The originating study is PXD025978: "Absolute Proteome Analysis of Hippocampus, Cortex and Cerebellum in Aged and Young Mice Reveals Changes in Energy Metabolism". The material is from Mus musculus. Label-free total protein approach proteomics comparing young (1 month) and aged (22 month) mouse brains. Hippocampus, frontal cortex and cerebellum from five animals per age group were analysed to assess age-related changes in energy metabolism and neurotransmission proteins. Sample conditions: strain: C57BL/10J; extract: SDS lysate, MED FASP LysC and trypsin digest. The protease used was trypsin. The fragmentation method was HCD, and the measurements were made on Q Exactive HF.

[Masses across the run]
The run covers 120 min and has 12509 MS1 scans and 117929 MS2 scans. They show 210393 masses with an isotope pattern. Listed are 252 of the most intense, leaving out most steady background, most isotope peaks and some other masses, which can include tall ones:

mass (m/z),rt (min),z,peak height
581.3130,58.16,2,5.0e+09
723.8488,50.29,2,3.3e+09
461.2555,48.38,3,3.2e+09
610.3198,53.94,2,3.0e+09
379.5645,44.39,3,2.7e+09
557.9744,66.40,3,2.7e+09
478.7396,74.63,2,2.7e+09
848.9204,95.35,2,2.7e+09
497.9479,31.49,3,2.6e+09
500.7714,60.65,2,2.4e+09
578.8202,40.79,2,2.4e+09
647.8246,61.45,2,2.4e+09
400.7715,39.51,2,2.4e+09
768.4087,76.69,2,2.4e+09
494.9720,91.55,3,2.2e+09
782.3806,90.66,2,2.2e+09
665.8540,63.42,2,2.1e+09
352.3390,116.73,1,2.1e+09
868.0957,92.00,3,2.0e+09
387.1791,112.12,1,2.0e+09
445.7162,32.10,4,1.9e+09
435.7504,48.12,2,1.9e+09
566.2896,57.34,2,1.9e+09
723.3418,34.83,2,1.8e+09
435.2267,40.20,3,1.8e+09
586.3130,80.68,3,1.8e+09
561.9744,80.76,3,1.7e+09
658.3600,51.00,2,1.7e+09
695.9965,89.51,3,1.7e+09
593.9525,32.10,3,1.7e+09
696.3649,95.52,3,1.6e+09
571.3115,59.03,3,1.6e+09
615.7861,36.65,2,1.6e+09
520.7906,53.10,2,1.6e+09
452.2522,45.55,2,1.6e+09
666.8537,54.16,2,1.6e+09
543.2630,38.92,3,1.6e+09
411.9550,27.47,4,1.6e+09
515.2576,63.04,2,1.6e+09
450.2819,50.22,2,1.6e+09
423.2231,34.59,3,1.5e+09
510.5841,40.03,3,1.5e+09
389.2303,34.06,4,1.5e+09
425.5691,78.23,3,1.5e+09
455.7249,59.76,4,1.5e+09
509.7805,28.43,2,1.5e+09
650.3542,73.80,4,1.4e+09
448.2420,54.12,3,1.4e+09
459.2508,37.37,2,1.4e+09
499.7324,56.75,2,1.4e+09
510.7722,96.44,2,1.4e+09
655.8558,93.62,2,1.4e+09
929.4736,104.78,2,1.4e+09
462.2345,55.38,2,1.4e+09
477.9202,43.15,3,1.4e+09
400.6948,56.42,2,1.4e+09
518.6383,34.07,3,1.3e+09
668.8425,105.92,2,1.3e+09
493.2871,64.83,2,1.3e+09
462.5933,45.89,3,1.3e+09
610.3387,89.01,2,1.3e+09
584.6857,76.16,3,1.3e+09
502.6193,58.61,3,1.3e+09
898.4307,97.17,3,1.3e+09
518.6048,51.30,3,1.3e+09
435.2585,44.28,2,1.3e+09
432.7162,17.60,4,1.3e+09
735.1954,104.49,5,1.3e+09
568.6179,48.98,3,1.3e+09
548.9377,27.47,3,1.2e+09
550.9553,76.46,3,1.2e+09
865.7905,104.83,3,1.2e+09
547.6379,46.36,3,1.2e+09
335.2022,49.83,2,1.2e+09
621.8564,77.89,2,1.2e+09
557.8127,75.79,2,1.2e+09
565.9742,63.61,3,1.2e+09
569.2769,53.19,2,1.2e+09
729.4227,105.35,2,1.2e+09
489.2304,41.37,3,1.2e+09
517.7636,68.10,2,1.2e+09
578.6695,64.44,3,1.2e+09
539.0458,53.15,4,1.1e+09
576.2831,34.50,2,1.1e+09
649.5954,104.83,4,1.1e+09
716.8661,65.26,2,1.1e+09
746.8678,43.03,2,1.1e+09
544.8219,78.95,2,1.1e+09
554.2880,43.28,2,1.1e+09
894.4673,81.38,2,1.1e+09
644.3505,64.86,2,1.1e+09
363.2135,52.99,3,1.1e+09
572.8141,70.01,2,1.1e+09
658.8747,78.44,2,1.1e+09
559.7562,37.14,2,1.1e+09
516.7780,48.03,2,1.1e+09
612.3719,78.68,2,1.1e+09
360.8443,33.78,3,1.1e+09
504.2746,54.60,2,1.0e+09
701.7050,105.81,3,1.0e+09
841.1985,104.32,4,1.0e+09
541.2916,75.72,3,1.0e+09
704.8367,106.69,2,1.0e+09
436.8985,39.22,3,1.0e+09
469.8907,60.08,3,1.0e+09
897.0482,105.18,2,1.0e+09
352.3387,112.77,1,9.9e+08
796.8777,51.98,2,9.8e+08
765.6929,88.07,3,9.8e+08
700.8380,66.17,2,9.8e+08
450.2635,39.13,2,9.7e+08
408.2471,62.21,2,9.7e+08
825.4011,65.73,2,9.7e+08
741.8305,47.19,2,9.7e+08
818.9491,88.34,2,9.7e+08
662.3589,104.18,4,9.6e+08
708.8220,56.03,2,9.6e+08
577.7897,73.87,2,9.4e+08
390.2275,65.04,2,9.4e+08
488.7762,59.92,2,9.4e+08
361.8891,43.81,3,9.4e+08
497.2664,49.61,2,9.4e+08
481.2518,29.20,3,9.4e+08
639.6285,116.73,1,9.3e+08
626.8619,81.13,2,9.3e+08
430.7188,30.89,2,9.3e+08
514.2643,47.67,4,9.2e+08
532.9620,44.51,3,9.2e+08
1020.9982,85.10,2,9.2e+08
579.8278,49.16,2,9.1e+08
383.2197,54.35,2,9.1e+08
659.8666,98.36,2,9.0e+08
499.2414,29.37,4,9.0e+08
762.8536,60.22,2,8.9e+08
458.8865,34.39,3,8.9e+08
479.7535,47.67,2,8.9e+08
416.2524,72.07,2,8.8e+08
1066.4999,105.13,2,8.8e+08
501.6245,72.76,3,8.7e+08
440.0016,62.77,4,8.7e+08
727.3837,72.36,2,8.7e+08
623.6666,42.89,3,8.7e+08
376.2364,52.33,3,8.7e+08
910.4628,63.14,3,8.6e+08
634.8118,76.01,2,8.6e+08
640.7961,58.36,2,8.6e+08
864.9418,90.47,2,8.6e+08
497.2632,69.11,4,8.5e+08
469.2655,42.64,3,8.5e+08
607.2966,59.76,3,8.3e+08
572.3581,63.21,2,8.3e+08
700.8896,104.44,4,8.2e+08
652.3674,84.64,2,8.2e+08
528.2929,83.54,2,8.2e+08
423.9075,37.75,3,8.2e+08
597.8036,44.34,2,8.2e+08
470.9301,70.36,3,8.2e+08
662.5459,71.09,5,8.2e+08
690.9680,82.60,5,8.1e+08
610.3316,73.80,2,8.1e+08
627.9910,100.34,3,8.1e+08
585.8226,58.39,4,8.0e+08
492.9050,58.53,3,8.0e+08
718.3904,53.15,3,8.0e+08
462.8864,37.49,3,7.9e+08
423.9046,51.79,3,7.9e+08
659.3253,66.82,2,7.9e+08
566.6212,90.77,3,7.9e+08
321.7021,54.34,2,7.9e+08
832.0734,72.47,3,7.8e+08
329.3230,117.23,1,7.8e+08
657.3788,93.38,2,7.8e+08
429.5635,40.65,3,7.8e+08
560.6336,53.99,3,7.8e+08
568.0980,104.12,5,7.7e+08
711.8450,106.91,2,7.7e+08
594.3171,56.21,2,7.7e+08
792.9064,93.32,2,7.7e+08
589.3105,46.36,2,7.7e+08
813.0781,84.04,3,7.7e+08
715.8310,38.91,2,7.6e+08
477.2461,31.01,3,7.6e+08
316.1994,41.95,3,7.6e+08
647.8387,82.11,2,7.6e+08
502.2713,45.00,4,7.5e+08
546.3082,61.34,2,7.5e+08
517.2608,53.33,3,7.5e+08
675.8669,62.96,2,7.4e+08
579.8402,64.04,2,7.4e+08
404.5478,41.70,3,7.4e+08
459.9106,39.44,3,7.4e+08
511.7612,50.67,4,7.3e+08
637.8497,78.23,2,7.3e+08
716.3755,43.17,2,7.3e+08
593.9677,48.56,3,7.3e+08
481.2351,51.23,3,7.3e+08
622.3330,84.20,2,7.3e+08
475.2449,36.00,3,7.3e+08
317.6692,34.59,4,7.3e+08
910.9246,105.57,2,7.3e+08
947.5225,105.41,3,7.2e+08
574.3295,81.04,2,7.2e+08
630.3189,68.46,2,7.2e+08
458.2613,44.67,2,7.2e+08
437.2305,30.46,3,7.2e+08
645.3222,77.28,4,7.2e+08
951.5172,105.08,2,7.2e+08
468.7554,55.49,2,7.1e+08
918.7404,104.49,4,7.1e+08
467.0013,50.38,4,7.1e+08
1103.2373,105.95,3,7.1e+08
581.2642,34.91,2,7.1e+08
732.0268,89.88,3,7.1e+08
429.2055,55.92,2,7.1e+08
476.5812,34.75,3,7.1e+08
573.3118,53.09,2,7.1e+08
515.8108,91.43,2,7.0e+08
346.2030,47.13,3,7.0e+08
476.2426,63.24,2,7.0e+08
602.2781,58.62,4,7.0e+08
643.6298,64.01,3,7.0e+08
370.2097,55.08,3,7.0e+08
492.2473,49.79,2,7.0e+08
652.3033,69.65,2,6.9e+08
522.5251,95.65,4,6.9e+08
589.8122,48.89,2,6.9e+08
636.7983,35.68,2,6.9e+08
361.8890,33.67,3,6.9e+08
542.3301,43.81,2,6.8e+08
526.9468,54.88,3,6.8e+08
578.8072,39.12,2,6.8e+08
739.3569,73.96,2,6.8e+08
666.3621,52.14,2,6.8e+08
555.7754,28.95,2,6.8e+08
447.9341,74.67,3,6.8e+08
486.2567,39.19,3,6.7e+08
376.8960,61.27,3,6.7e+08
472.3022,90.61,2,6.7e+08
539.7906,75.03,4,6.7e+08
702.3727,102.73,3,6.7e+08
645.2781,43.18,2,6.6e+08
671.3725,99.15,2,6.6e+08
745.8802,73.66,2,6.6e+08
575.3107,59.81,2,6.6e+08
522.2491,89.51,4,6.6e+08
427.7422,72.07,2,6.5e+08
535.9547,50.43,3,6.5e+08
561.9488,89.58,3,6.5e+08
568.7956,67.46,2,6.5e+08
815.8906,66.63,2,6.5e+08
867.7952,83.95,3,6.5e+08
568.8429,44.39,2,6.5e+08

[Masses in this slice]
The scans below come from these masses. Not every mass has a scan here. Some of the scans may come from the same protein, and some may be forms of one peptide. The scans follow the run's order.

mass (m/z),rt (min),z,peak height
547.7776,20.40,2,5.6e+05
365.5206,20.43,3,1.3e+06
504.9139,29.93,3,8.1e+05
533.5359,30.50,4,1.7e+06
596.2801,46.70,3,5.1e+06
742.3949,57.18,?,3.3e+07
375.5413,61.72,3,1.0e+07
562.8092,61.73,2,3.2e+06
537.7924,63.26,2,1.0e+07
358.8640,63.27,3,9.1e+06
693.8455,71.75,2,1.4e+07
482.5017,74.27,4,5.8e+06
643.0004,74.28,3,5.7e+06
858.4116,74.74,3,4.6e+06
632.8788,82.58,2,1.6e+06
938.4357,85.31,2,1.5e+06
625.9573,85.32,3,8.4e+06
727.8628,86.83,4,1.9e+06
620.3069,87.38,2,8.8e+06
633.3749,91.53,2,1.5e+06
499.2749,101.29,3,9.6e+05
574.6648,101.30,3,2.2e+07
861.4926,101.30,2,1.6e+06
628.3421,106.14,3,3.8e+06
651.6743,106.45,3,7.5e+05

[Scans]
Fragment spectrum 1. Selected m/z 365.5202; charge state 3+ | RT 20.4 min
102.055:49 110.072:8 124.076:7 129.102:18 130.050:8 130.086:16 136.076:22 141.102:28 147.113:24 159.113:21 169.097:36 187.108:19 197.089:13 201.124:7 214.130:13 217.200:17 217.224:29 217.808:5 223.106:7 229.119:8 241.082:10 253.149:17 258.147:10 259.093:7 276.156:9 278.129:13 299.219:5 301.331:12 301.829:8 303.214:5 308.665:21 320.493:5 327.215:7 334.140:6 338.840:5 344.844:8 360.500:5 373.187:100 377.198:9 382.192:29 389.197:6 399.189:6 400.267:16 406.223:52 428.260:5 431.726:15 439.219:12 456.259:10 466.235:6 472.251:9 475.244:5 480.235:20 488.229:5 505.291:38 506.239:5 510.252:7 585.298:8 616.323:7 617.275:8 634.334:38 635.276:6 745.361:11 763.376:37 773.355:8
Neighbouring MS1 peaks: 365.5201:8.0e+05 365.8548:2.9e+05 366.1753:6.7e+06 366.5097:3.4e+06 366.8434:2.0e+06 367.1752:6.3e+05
Assignments: 147.113 y1 +K | 276.156 y2 +E | 439.219 y3 +Y | 510.252 y4 +A | 214.130 b2 +GR | 327.215 b3 +L | 456.259 b4 +E | 585.298 b5 +E | 129.102 y1-H2O | 130.086 y1-NH3 | 258.147 y2-H2O | 299.219 a3 | 428.260 a4 | 102.055 imm(E) | 136.076 imm(Y)
Peptide: GRLEEAYEK
Chance of being right: 90%
Lower-ranked matches: none
Apparently also in the isolation window: M[Oxidation]SVEEVCRK [z=3] - 303.214 y2 | 406.223 y3 | 505.291 y4 | 634.334 y5 | 763.376 y6

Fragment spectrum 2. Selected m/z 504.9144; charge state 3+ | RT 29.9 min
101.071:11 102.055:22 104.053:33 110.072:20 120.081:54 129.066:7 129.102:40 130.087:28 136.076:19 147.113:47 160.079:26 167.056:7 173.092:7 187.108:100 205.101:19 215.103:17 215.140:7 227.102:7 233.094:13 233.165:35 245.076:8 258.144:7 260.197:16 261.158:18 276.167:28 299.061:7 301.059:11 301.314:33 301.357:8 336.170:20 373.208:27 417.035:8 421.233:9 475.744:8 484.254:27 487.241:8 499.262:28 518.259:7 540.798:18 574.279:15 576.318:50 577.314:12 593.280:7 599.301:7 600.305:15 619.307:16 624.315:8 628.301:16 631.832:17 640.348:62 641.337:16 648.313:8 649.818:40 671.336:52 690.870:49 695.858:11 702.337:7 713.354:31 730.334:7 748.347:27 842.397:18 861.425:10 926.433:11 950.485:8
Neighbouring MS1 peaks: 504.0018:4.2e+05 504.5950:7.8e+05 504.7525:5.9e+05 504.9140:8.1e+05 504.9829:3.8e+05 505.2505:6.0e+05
Assignments: 147.113 y1 +K | 373.208 y3 +PE | 187.108 y3(2+) | 487.241 y4 +N | 574.279 y5 +S | 671.336 y6 +P | 336.170 y6(2+) | 593.280 y10(2+) | 649.818 y11(2+) +L | 215.103 b2 +DV | 713.354 b6 | 842.397 b7 +E | 129.102 y1-H2O | 130.087 y1-NH3 | 258.144 y2-H2O | 499.262 int LRND | 102.055 imm(E)
Peptide: DVLRNDEPSNPEK
Chance of being right: 99%
Lower-ranked matches: none

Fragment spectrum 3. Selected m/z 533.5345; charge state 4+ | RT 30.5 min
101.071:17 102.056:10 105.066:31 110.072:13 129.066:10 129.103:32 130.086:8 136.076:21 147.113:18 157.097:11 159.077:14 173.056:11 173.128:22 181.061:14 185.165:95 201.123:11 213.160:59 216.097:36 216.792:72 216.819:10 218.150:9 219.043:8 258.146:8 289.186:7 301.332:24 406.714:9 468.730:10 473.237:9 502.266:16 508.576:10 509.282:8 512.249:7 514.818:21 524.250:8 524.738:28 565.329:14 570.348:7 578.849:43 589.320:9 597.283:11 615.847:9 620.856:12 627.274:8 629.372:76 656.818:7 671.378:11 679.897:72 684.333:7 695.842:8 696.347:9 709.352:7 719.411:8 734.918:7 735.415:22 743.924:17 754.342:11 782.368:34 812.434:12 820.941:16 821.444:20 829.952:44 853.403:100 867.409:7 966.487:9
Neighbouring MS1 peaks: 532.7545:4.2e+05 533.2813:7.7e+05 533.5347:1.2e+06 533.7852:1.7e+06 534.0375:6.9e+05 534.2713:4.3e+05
Assignments: 147.113 y1 +K | 514.818 y8(2+) | 578.849 y9(2+) +Q | 629.372 y10(2+) +T | 679.897 y11(2+) +T | 743.924 y12(2+) +Q | 829.952 y14(2+) +GD | 216.097 b2 +SQ | 473.237 b5 +TGV | 129.103 y1-H2O | 130.086 y1-NH3 | 620.856 y10-NH3(2+) | 671.378 y11-NH3(2+) | 734.918 y12-H2O(2+) | 735.415 y12-NH3(2+) | 820.941 y14-H2O(2+) | 821.444 y14-NH3(2+) | 512.249 b6-H2O | 627.274 b7-H2O | 258.146 int TGV | 101.071 imm(Q)
Peptide: SQTGVGDQTTQNTRLQRLK
Chance of being right: 90%
Lower-ranked matches: none

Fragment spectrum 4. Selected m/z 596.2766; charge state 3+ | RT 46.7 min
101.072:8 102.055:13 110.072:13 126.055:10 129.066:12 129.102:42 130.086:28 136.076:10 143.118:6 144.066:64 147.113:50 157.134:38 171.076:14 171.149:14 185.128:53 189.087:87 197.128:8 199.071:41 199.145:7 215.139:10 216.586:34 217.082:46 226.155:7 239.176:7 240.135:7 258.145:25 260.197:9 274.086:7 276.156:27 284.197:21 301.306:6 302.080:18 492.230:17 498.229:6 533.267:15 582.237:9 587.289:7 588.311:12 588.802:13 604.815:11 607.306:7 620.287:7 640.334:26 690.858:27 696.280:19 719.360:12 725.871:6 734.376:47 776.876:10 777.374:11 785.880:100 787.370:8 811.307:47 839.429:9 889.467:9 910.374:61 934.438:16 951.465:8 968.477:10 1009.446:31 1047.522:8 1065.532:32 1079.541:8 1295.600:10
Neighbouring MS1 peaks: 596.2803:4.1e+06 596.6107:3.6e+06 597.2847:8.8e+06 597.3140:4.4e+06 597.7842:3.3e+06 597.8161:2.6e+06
Assignments: 147.113 y1 +K | 276.156 y2 +E | 492.230 y4 +SE | 620.287 y5 +Q | 719.360 y6 +V | 889.467 y8 +GI | 604.815 y10(2+) +YR | 640.334 y11(2+) +A | 690.858 y12(2+) +T | 734.376 y13(2+) +S | 785.880 y14(2+) +C | 217.082 b2 +DT | 1295.600 b12 | 129.102 y1-H2O | 130.086 y1-NH3 | 258.145 y2-H2O | 725.871 y13-NH3(2+) | 776.876 y14-H2O(2+) | 777.374 y14-NH3(2+) | 199.071 b2-H2O | 302.080 b3-H2O | 189.087 a2 | 101.072 imm(Q) | 102.055 imm(E) | 136.076 imm(Y)
Peptide: DTCSTAYRGIVQSEEK
Chance of being right: 90%
Lower-ranked matches: none

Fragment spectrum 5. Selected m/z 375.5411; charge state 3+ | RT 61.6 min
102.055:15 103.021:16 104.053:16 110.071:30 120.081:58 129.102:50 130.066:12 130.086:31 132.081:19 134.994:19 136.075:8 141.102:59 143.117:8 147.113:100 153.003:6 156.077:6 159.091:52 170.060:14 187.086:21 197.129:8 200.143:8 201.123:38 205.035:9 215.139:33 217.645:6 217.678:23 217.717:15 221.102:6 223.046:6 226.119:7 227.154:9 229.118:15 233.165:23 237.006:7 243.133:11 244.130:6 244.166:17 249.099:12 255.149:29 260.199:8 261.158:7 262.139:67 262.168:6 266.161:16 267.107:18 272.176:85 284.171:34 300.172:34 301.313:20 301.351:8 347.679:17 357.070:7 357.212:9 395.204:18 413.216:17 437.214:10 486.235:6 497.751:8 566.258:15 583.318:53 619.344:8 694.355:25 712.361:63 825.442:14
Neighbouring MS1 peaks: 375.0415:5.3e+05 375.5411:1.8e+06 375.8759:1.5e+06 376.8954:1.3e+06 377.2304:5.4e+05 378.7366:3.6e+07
Assignments: 147.113 y1 +K | 284.171 y2 +H | 413.216 y3 +E | 583.318 y5 +GI | 712.361 y6 +E | 825.442 y7 +I | 300.172 b2 +LW | 129.102 y1-H2O | 130.086 y1-NH3 | 266.161 y2-H2O | 395.204 y3-H2O | 694.355 y6-H2O | 347.679 y6-H2O(2+) | 497.751 y8-NH3(2+) | 272.176 a2 | 215.139 int IE-CO | 243.133 int IE | 249.099 int EH-H2O | 267.107 int EH | 437.214 int GIEH | 486.235 int WIEG | 102.055 imm(E) | 110.071 imm(H) | 159.091 imm(W)
Peptide: LWIEGIEHK
Chance of being right: 99%
Lower-ranked matches: none

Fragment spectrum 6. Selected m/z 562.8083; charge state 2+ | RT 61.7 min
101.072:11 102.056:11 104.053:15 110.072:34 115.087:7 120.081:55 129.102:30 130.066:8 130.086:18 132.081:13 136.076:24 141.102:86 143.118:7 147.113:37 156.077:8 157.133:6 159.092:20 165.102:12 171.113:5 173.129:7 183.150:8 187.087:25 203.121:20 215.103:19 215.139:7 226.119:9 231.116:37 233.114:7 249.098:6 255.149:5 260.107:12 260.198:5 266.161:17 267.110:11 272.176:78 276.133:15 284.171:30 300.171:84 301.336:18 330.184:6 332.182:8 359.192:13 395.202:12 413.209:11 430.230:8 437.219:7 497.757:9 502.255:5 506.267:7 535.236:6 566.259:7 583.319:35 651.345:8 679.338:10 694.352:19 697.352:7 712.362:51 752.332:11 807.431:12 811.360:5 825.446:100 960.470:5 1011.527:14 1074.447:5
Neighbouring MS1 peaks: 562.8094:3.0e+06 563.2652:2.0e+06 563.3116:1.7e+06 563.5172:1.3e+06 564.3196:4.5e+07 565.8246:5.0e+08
The same neutral mass as scan 5, at another charge and at about the same time. Shared peaks include that scan's b2, y1, y2, y5, y6 and y7.
Assignments: 147.113 y1 +K | 284.171 y2 +H | 583.319 y5 +GIE | 712.362 y6 +E | 825.446 y7 +I | 1011.527 y8 +W | 506.267 y8(2+) | 300.171 b2 +LW | 129.102 y1-H2O | 130.086 y1-NH3 | 266.161 y2-H2O | 395.202 y3-H2O | 694.352 y6-H2O | 807.431 y7-H2O | 497.757 y8-NH3(2+) | 272.176 a2 | 143.118 int GI-CO | 171.113 int GI | 249.098 int EH-H2O | 267.110 int EH | 102.056 imm(E) | 110.072 imm(H) | 159.092 imm(W)
Peptide: LWIEGIEHK
Chance of being right: 99%
Lower-ranked matches: none
Apparently also in the isolation window: FQMQVLPQCGHAVHEDAPDK [z=4] - 276.133 b2 | 359.192 y3 | 430.230 y4 | 535.236 b4 | 811.360 y7

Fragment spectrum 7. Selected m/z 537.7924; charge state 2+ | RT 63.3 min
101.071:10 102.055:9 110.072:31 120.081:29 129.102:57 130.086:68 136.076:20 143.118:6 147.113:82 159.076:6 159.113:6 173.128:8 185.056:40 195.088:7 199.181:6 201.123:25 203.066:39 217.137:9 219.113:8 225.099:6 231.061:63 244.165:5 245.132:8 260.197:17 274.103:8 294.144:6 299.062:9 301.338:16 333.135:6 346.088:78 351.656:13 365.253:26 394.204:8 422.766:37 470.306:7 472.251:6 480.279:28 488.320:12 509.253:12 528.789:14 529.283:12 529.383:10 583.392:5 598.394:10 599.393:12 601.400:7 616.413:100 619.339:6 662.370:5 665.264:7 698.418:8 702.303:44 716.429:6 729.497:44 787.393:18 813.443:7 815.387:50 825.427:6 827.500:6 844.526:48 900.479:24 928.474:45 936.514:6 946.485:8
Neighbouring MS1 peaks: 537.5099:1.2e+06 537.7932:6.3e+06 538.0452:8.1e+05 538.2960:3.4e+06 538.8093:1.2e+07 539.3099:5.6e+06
Assignments: 147.113 y1 +K | 260.197 y2 +L | 529.383 y4 +RL | 616.413 y5 +S | 729.497 y6 +I | 365.253 y6(2+) | 844.526 y7 +D | 422.766 y7(2+) | 480.279 y8(2+) +D | 231.061 b2 +DD | 346.088 b3 +D | 702.303 b6 +ISR | 351.656 b6(2+) | 815.387 b7 +L | 928.474 b8 +L | 129.102 y1-H2O | 130.086 y1-NH3 | 599.393 y5-NH3 | 827.500 y7-NH3 | 203.066 a2 | 787.393 a7 | 900.479 a8 | 528.789 p-H2O(2+) | 529.283 p-NH3(2+) | 173.128 int IS-CO | 201.123 int IS | 470.306 int ISRL | 472.251 int DISR
Peptide: DDDISRLLK
Chance of being right: 99%
Lower-ranked matches: none

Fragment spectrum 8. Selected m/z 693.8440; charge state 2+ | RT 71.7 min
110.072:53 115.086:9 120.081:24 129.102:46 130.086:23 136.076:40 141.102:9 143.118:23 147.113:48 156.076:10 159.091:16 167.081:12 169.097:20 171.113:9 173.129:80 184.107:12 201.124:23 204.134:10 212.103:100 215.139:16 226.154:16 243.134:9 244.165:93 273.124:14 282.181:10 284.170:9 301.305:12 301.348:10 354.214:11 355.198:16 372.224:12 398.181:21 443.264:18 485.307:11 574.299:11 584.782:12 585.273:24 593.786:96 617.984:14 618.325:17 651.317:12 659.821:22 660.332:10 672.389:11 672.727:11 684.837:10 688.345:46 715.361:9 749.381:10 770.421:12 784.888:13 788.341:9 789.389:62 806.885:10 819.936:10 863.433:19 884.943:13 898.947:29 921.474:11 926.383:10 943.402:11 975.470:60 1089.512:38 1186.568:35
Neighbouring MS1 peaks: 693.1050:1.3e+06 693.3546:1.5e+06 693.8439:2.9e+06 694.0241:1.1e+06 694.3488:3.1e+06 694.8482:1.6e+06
Assignments: 147.113 y1 +K | 244.165 y2 +P | 372.224 y3 +Q | 443.264 y4 +A | 574.299 y5 +M | 688.345 y6 +N | 789.389 y7 +T | 975.470 y8 +W | 1089.512 y9 +N | 1186.568 y10 +P | 593.786 y10(2+) | 201.124 b2 +SL | 129.102 y1-H2O | 130.086 y1-NH3 | 226.154 y2-H2O | 354.214 y3-H2O | 355.198 y3-NH3 | 584.782 y10-H2O(2+) | 585.273 y10-NH3(2+) | 173.129 a2 | 684.837 p-H2O(2+) | 184.107 int PN-CO | 212.103 int PN | 398.181 int PNW | 159.091 imm(W)
Peptide: SLPNWTNMAQPK
Chance of being right: 99%
Lower-ranked matches: none

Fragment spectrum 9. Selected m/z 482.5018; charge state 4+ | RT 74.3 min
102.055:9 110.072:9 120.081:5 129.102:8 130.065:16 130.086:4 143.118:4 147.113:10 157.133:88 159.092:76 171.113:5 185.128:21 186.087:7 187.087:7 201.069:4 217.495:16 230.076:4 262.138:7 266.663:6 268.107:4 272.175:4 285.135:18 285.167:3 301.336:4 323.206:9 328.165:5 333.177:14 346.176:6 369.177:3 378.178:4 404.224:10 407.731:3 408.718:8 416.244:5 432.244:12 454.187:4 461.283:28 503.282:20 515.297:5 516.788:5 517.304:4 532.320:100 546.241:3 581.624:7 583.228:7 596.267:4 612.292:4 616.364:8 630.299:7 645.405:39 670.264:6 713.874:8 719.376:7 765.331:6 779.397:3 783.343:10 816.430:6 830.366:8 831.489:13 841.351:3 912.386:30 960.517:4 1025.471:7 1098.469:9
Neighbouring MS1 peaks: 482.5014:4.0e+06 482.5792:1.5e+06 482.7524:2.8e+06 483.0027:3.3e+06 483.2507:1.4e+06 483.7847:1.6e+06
Assignments: 147.113 y1 +K | 461.283 y4 +GRT | 532.320 y5 +A | 266.663 y5(2+) | 645.405 y6 +L | 323.206 y6(2+) | 831.489 y7 +W | 416.244 y7(2+) | 960.517 y8 +E | 713.874 y12(2+) | 779.397 y13(2+) +M | 581.624 y15(3+) +AN | 185.128 b2 +AL | 129.102 y1-H2O | 130.086 y1-NH3 | 515.297 y5-NH3 | 407.731 y7-NH3(2+) | 157.133 a2 | 186.087 int AN | 285.167 int AGR | 454.187 int ANMH | 102.055 imm(E) | 110.072 imm(H) | 159.092 imm(W)
Peptide: ALANMHESLEWLAGRTK
Chance of being right: 99%
Lower-ranked matches: none

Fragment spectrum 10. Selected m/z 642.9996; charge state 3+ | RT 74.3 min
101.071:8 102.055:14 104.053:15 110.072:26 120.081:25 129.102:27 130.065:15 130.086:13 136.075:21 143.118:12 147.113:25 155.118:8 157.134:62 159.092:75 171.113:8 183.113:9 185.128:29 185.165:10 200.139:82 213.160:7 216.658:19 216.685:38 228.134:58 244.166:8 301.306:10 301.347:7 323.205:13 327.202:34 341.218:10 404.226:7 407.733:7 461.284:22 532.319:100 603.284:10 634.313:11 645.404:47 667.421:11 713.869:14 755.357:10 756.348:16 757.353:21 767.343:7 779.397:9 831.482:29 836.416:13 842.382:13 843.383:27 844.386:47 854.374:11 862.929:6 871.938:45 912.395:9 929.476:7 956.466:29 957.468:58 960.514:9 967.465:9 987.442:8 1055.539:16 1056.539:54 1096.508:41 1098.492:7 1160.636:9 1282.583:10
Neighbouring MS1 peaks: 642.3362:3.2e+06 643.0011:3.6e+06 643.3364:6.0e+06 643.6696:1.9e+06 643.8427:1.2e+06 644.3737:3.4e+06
The same neutral mass as scan 9, at another charge and at about the same time. Shared peaks include scan 9's y4, y5, y6, y6(2+), y7, y8, y12(2+) and y13(2+).
Assignments: 147.113 y1 +K | 461.284 y4 +GRT | 532.319 y5 +A | 645.404 y6 +L | 323.205 y6(2+) | 831.482 y7 +W | 960.514 y8 +E | 1160.636 y10 +SL | 713.869 y12(2+) +HE | 779.397 y13(2+) +M | 836.416 y14(2+) +N | 871.938 y15(2+) +A | 185.128 b2 +AL | 767.343 b7 | 854.374 b8 +S | 967.465 b9 +L | 1096.508 b10 +E | 1282.583 b11 +W | 129.102 y1-H2O | 130.086 y1-NH3 | 407.733 y7-NH3(2+) | 862.929 y15-H2O(2+) | 157.134 a2 | 102.055 imm(E) | 104.053 imm(M) | 110.072 imm(H) | 159.092 imm(W)
Peptide: ALANMHESLEWLAGRTK
Chance of being right: 99%
Lower-ranked matches: none

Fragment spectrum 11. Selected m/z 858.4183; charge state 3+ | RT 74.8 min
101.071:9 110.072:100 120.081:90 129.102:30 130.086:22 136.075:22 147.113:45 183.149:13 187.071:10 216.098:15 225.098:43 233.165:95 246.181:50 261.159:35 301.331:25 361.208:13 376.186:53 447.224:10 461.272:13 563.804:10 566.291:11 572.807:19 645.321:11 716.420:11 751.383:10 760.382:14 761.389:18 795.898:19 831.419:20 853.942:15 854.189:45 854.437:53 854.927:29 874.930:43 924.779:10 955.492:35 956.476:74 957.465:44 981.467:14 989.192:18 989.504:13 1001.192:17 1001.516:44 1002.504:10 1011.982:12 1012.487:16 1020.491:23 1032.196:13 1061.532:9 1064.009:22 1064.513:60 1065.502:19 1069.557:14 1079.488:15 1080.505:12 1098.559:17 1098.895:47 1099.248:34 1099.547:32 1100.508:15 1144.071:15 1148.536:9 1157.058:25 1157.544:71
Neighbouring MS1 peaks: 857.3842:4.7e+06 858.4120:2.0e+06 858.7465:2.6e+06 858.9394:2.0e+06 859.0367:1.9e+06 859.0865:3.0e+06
Assignments: 147.113 y1 +K | 246.181 y2 +V | 361.208 y3 +D | 760.382 y14(2+) | 795.898 y15(2+) +A | 831.419 y16(2+) +A | 874.930 y17(2+) +S | 1020.491 y19(2+) +QY | 1064.009 y20(2+) +S | 261.159 b2 +FL | 376.186 b3 +D | 447.224 b4 +A | 129.102 y1-H2O | 130.086 y1-NH3 | 1011.982 y19-NH3(2+) | 1148.536 y22-NH3(2+) | 233.165 a2 | 187.071 int DA | 216.098 int SQ | 101.071 imm(Q) | 120.081 imm(F) | 136.075 imm(Y) | 1012.487 y19-NH3(2+) M+1
Peptide: FLDASQYSAAGGSSVREMNLQDVK
Chance of being right: 99%
Lower-ranked matches: none

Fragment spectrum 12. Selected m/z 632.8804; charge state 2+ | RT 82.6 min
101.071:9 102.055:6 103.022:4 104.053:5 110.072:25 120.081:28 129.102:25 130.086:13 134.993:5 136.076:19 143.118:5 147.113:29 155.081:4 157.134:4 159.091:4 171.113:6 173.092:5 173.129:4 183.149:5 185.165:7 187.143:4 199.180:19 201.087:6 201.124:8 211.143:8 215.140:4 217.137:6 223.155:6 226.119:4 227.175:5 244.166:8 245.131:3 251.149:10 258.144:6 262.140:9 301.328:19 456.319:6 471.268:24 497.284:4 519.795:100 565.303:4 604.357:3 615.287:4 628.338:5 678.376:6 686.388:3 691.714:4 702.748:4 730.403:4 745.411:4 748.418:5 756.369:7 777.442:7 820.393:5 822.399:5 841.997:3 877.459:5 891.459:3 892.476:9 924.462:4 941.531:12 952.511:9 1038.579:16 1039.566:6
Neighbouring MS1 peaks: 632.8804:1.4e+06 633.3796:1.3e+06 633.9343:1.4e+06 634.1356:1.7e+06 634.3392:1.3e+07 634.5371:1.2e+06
Assignments: 147.113 y1 +K | 262.140 y2 +D | 941.531 y8 | 471.268 y8(2+) | 1038.579 y9 +P | 519.795 y9(2+) | 227.175 b2 +LL | 678.376 b6 | 129.102 y1-H2O | 130.086 y1-NH3 | 199.180 a2 | 101.071 imm(Q) | 102.055 imm(E)
Peptide: LLPPQEILVDK
Chance of being right: 99%
Lower-ranked matches: none

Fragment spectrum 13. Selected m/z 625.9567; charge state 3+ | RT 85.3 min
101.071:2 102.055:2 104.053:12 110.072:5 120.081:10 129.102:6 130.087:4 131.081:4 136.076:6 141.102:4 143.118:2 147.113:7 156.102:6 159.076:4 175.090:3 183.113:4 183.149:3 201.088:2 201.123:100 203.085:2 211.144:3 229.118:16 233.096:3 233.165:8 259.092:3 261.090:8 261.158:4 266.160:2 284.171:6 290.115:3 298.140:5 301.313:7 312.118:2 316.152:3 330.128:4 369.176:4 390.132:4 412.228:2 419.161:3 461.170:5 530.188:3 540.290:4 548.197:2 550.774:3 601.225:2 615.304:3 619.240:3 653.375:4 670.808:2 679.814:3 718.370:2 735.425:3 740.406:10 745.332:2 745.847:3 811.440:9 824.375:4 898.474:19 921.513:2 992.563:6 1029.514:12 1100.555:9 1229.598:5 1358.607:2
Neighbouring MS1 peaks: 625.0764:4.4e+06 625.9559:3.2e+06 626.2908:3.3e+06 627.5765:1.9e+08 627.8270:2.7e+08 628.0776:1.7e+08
Assignments: 147.113 y1 +K | 284.171 y2 +H | 412.228 y3 +Q | 540.290 y4 +Q | 653.375 y5 +L | 740.406 y6 +S | 811.440 y7 +A | 898.474 y8 +S | 1029.514 y9 +M | 1100.555 y10 +A | 550.774 y10(2+) | 1229.598 y11 +E | 615.304 y11(2+) | 679.814 y12(2+) +E | 745.332 y13(2+) +M | 824.375 y15(2+) +SA | 229.118 b2 +DI | 316.152 b3 +S | 129.102 y1-H2O | 130.087 y1-NH3 | 266.160 y2-H2O | 670.808 y12-H2O(2+) | 298.140 b3-H2O | 369.176 b4-H2O | 201.123 a2 | 131.081 int SA-CO | 159.076 int SA | 175.090 int AM-CO | 201.088 int EA | 203.085 int AM | 233.096 int ME-CO | 259.092 int EE | 261.090 int ME | 290.115 int SAM | 312.118 int EEA-H2O | 330.128 int EEA | 390.132 int MEE | 419.161 int SAME | 461.170 int AMEE | 101.071 imm(Q) | 102.055 imm(E) | 104.053 imm(M) | 110.072 imm(H)
Peptide: DISAMEEAMSASLQQHK
Chance of being right: 99%
Lower-ranked matches: none

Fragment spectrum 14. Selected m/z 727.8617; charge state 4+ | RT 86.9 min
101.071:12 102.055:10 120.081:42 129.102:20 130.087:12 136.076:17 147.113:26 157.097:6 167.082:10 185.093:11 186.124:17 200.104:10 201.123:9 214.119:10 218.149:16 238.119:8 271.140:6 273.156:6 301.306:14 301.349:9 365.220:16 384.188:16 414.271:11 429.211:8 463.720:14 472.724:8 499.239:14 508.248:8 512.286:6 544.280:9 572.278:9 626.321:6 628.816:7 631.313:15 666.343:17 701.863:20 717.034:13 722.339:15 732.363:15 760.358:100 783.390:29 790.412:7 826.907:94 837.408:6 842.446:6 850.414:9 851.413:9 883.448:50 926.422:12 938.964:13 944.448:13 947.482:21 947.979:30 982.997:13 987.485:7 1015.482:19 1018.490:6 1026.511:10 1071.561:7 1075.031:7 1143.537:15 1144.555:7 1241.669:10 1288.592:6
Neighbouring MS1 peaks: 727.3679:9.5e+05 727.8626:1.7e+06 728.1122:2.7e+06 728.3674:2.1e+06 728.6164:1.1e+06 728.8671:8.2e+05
Assignments: 147.113 y1 +K | 218.149 y2 +A | 365.220 y3 +F | 512.286 y4 +F | 666.343 y12(2+) | 701.863 y13(2+) +A | 783.390 y14(2+) +Y | 826.907 y15(2+) +S | 883.448 y16(2+) +L | 947.482 y17(2+) +Q | 982.997 y18(2+) +A | 1026.511 y19(2+) +S | 1075.031 y20(2+) +P | 717.034 y20(3+) | 544.280 b5 | 631.313 b6 +S | 760.358 b7 +E | 429.211 b8(2+) +P | 944.448 b9 +S | 472.724 b9(2+) | 1015.482 b10 +A | 508.248 b10(2+) | 1143.537 b11 +Q | 572.278 b11(2+) | 628.816 b12(2+) +L | 129.102 y1-H2O | 130.087 y1-NH3 | 201.123 y2-NH3 | 938.964 y17-NH3(2+) | 926.422 b9-H2O | 463.720 b9-H2O(2+) | 499.239 b10-H2O(2+) | 732.363 a7 | 987.485 a10 | 157.097 int PS-CO | 167.082 int PS-H2O | 185.093 int PS | 200.104 int AQ | 384.188 int PSAQ | 101.071 imm(Q) | 102.055 imm(E) | 120.081 imm(F) | 136.076 imm(Y) | 947.979 y17(2+) M+1
Peptide: NTRTASEPSAQLSYASTGREFAAFFAK
Chance of being right: 99%
Lower-ranked matches: none

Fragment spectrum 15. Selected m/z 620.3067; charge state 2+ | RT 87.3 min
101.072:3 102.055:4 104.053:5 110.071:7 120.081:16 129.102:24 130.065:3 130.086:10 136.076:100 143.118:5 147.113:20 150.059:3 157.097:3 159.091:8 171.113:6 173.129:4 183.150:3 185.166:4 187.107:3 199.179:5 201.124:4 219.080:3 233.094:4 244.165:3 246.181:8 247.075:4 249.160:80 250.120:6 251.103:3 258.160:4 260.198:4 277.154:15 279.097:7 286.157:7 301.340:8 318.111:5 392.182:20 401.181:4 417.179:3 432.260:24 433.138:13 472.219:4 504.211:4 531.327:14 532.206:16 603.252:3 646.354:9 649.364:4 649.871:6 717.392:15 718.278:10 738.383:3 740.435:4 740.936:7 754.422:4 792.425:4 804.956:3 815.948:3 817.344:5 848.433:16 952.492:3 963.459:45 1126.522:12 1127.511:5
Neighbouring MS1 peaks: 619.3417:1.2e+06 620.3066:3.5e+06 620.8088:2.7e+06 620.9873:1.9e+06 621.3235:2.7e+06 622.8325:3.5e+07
Assignments: 147.113 y1 +K | 246.181 y2 +V | 432.260 y3 +W | 531.327 y4 +V | 646.354 y5 +D | 717.392 y6 +A | 848.433 y7 +M | 963.459 y8 +D | 1126.522 y9 +Y | 277.154 b2 +LY | 392.182 b3 +D | 129.102 y1-H2O | 130.086 y1-NH3 | 249.160 a2 | 219.080 int DM-CO | 247.075 int DM | 251.103 int YD-CO | 258.160 int VW-CO | 279.097 int YD | 286.157 int VW | 318.111 int DMA | 401.181 int DVW | 417.179 int MADV | 433.138 int DMAD | 472.219 int ADVW | 104.053 imm(M) | 136.076 imm(Y) | 159.091 imm(W)
Peptide: LYDMADVWVK
Chance of being right: 99%
Lower-ranked matches: none

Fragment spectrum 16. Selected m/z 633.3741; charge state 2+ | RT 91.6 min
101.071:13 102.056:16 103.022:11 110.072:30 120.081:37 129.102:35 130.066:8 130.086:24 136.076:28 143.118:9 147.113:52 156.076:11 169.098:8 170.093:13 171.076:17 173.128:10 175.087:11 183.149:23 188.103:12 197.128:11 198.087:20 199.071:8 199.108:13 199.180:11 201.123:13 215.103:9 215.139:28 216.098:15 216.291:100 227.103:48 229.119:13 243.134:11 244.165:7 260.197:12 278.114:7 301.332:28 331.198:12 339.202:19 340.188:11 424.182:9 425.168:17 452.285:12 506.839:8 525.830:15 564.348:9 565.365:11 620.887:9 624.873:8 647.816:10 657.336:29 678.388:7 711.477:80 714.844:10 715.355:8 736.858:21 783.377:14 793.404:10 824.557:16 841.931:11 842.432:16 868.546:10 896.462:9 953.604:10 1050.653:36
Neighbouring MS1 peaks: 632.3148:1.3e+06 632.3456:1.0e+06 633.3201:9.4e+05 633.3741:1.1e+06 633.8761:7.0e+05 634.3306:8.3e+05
Assignments: 147.113 y1 +K | 260.197 y2 +L | 711.477 y6 | 824.557 y7 +I | 953.604 y8 +E | 1050.653 y9 +P | 525.830 y9(2+) | 216.098 b2 +QS | 129.102 y1-H2O | 130.086 y1-NH3 | 198.087 b2-H2O | 199.071 b2-NH3 | 424.182 b4-H2O | 425.168 b4-NH3 | 101.071 a1 | 188.103 a2 | 339.202 int PLQ | 340.188 int PEI | 452.285 int IPLQ | 102.056 imm(E)
Peptide: QSPEIPLQILK
Chance of being right: 99%
Lower-ranked matches: none

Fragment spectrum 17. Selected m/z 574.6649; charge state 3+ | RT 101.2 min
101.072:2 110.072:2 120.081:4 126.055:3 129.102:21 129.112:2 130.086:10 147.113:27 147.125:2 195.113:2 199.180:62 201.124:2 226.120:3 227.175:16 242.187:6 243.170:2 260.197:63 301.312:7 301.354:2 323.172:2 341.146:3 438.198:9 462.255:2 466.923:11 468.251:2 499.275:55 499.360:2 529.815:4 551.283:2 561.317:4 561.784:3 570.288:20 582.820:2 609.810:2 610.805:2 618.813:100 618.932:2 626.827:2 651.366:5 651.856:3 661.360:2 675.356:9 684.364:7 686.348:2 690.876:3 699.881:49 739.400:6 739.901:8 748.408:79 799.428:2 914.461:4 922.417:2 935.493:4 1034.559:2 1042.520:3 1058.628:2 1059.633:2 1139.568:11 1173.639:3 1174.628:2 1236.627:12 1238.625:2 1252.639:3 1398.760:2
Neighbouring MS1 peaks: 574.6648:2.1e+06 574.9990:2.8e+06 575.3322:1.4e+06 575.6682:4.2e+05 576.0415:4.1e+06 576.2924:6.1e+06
Assignments: 147.113 y1 +K | 260.197 y2 +L | 462.255 y4 +SD | 561.317 y5 +V | 1058.628 y9 | 529.815 y9(2+) | 1173.639 y10 +D | 1398.760 y12 +PQ | 699.881 y12(2+) | 466.923 y12(3+) | 748.408 y13(2+) +P | 499.275 y13(3+) | 227.175 b2 +LI | 129.102 y1-H2O | 130.086 y1-NH3 | 242.187 y2-H2O | 243.170 y2-NH3 | 690.876 y12-H2O(2+) | 739.400 y13-H2O(2+) | 739.901 y13-NH3(2+) | 199.180 a2 | 195.113 int PP | 226.120 int PQ | 323.172 int PPQ | 341.146 int PQD | 438.198 int PPQD | 551.283 int PPQDI | 101.072 imm(Q) | 129.112 imm(R) | 1059.633 y9 M+1
Peptide: LIPPQDILRDVSDLK
Chance of being right: 99%
Lower-ranked matches: none

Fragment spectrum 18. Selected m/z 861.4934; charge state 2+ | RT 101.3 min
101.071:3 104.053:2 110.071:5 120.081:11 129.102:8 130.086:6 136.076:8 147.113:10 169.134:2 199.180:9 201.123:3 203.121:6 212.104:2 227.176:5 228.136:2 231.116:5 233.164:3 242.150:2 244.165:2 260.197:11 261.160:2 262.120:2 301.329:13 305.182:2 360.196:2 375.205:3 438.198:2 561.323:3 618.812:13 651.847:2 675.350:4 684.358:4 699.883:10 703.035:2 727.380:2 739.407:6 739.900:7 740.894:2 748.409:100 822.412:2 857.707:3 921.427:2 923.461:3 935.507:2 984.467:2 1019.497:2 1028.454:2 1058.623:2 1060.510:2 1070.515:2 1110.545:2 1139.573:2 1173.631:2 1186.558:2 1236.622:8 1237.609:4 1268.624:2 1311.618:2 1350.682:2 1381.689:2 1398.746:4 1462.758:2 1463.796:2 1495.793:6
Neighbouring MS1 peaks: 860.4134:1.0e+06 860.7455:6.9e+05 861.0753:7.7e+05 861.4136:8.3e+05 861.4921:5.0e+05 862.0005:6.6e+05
The same neutral mass as scan 17, in a different charge state and at about the same time. Shared peaks include that scan's b2, y1, y2, y5, y9, y12, y12(2+) and y13(2+).
Assignments: 147.113 y1 +K | 260.197 y2 +L | 561.323 y5 +VSD | 1058.623 y9 | 1398.746 y12 +PQD | 699.883 y12(2+) | 748.409 y13(2+) +P | 227.176 b2 +LI | 129.102 y1-H2O | 130.086 y1-NH3 | 739.407 y13-H2O(2+) | 739.900 y13-NH3(2+) | 199.180 a2 | 438.198 int PPQD | 101.071 imm(Q)
Peptide: LIPPQDILRDVSDLK
Chance of being right: 99%
Lower-ranked matches: none

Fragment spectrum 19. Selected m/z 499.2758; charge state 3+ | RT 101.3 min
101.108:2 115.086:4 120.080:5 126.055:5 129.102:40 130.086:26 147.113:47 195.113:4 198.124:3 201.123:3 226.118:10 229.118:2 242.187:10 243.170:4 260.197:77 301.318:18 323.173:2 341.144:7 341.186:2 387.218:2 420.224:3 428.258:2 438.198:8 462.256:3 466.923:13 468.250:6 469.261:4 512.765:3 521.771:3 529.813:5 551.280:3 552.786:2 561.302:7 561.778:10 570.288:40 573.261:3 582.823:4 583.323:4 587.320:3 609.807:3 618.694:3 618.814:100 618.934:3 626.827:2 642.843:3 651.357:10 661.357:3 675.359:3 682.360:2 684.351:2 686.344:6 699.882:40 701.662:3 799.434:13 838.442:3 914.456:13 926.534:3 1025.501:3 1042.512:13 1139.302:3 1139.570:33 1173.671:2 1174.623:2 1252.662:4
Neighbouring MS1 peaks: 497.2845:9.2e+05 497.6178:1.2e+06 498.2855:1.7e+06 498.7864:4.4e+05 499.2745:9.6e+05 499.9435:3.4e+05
Relative to scan 18, the neutral mass is about 226.17 Da lighter. The two peak together, so the shorter may have broken off the longer in the ion source. Shared peaks include scan 18's y1, y2 and y12(2+).
Assignments: 147.113 y1 +K | 260.197 y2 +L | 462.256 y4 +SD | 529.813 y9(2+) | 587.320 y10(2+) +D | 651.357 y11(2+) +Q | 699.882 y12(2+) +P | 466.923 y12(3+) | 195.113 b2 +PP | 323.173 b3 +Q | 438.198 b4 +D | 551.280 b5 +I | 468.250 b8(2+) +LRD | 561.302 b10(2+) +VS | 618.814 b11(2+) +D | 675.359 b12(2+) +L | 129.102 y1-H2O | 130.086 y1-NH3 | 242.187 y2-H2O | 243.170 y2-NH3 | 642.843 y11-NH3(2+) | 552.786 b10-NH3(2+) | 609.807 b11-H2O(2+) | 198.124 int PQ-CO | 201.123 int DI-CO | 226.118 int PQ | 229.118 int DI | 341.144 int PQD | 101.108 imm(K)
Peptide: PPQDILRDVSDLK
Chance of being right: 99%
Lower-ranked matches: none

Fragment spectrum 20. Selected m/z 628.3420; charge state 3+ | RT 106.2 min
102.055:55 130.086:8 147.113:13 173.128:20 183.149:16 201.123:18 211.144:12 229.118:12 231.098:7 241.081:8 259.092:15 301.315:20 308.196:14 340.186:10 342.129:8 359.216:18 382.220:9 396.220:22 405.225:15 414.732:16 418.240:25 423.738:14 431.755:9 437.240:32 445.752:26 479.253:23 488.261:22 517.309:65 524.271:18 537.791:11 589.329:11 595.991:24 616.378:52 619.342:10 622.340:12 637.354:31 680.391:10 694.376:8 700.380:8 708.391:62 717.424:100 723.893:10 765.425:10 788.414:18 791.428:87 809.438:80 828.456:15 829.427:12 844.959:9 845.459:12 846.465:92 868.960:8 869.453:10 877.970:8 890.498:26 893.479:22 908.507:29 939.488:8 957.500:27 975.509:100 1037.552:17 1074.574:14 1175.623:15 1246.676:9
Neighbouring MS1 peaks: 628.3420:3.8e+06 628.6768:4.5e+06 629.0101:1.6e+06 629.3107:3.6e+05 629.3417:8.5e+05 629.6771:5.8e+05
Assignments: 147.113 y1 +K | 809.438 y6 | 405.225 y6(2+) | 908.507 y7 +V | 1037.552 y8 +E | 877.970 y14(2+) | 846.465 b7 | 423.738 b7(2+) | 975.509 b8 +E | 488.261 b8(2+) | 1074.574 b9 +V | 537.791 b9(2+) | 868.960 b14(2+) | 130.086 y1-NH3 | 869.453 y14-NH3(2+) | 828.456 b7-H2O | 829.427 b7-NH3 | 414.732 b7-H2O(2+) | 957.500 b8-H2O | 479.253 b8-H2O(2+) | 622.340 p-H2O(3+) | 102.055 imm(E)
Peptide: QLFRMVAEVFILWCK
Chance of being right: 70%
Lower-ranked matches: something else [30%]

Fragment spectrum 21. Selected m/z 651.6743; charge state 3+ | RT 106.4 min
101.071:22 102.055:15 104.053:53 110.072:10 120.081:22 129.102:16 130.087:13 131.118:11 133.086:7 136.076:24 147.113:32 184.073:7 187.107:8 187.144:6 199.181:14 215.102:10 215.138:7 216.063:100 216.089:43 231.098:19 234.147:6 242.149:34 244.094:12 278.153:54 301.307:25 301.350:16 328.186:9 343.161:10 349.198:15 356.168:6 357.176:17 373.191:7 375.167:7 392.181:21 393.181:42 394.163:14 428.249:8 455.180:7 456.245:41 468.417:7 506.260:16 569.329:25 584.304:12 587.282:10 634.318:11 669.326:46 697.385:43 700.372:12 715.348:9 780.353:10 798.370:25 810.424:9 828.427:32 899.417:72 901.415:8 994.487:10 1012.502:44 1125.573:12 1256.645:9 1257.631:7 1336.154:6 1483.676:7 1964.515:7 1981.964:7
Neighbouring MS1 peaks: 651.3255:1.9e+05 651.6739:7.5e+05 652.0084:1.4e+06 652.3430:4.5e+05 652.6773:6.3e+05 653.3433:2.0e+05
Assignments: 147.113 y1 +K | 278.153 y2 +M | 393.181 y3 +D | 506.260 y4 +L | 669.326 y5 +Y | 798.370 y6 +E | 899.417 y7 +T | 1012.502 y8 +L | 242.149 b2 +IQ | 357.176 b3 +D | 456.245 b4 +V | 569.329 b5 +L | 697.385 b6 +Q | 828.427 b7 +M | 129.102 y1-H2O | 130.087 y1-NH3 | 375.167 y3-H2O | 780.353 y6-H2O | 994.487 y8-H2O | 810.424 b7-H2O | 428.249 a4 | 187.107 int DV-CO | 187.144 int LT-CO | 215.102 int DV | 215.138 int LT | 231.098 int TE | 244.094 int QD | 328.186 int DVL | 343.161 int QDV | 373.191 int LQM | 392.181 int YLD | 394.163 int TEY | 101.071 imm(Q) | 102.055 imm(E) | 104.053 imm(M) | 136.076 imm(Y)
Peptide: IQDVLQMLLTEYLDMK
Chance of being right: 99%
Lower-ranked matches: none

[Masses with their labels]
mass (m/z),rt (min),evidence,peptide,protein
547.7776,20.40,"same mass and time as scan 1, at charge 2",GRLEEAYEK,Exoc4
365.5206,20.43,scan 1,GRLEEAYEK,Exoc4
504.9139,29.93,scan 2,DVLRNDEPSNPEK,Ryr3
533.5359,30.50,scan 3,SQTGVGDQTTQNTRLQRLK,Exoc4
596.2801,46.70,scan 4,DTCSTAYRGIVQSEEK,Exoc4
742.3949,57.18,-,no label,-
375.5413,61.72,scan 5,LWIEGIEHK,Exoc4
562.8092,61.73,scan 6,LWIEGIEHK,Exoc4
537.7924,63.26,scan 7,DDDISRLLK,Exoc4
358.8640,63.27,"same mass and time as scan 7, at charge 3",DDDISRLLK,Exoc4
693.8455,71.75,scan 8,SLPNWTNMAQPK,Exoc4
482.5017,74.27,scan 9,ALANMHESLEWLAGRTK,Exoc4
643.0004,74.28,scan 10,ALANMHESLEWLAGRTK,Exoc4
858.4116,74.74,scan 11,FLDASQYSAAGGSSVREMNLQDVK,Exoc4
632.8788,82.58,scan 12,LLPPQEILVDK,Ryr3
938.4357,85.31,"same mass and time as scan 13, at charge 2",DISAMEEAMSASLQQHK,Exoc4
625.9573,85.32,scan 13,DISAMEEAMSASLQQHK,Exoc4
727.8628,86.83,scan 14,NTRTASEPSAQLSYASTGREFAAFFAK,Exoc4
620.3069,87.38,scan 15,LYDMADVWVK,Exoc4
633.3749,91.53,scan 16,QSPEIPLQILK,Ryr3
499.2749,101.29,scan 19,PPQDILRDVSDLK,Exoc4
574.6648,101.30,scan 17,LIPPQDILRDVSDLK,Exoc4
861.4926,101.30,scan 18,LIPPQDILRDVSDLK,Exoc4
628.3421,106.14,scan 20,QLFRMVAEVFILWCK (uncertain),"Ryr3, if the peptide is right"
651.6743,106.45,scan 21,IQDVLQMLLTEYLDMK,Exoc4

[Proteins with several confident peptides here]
- Scans 1, 3, 4, 5, 6, 7, 8, 9, 10, 11, 13, 14, 15, 17, 18, 19 and 21: 14 peptides of Exocyst complex component 4 (Exoc4, O35382). These scans cover residues 45-53, 114-122, 242-265, 380-432, 618-633, 643-663, 695-726, 821-837 and 936-954 of its 975 residues.
- Scans 2, 12 and 16: 3 peptides of Ryanodine receptor 3 (Ryr3, A2AGL3). These scans cover residues 975-985, 1682-1692 and 3427-3439 of its 4863 residues. Scan 20 may belong here too.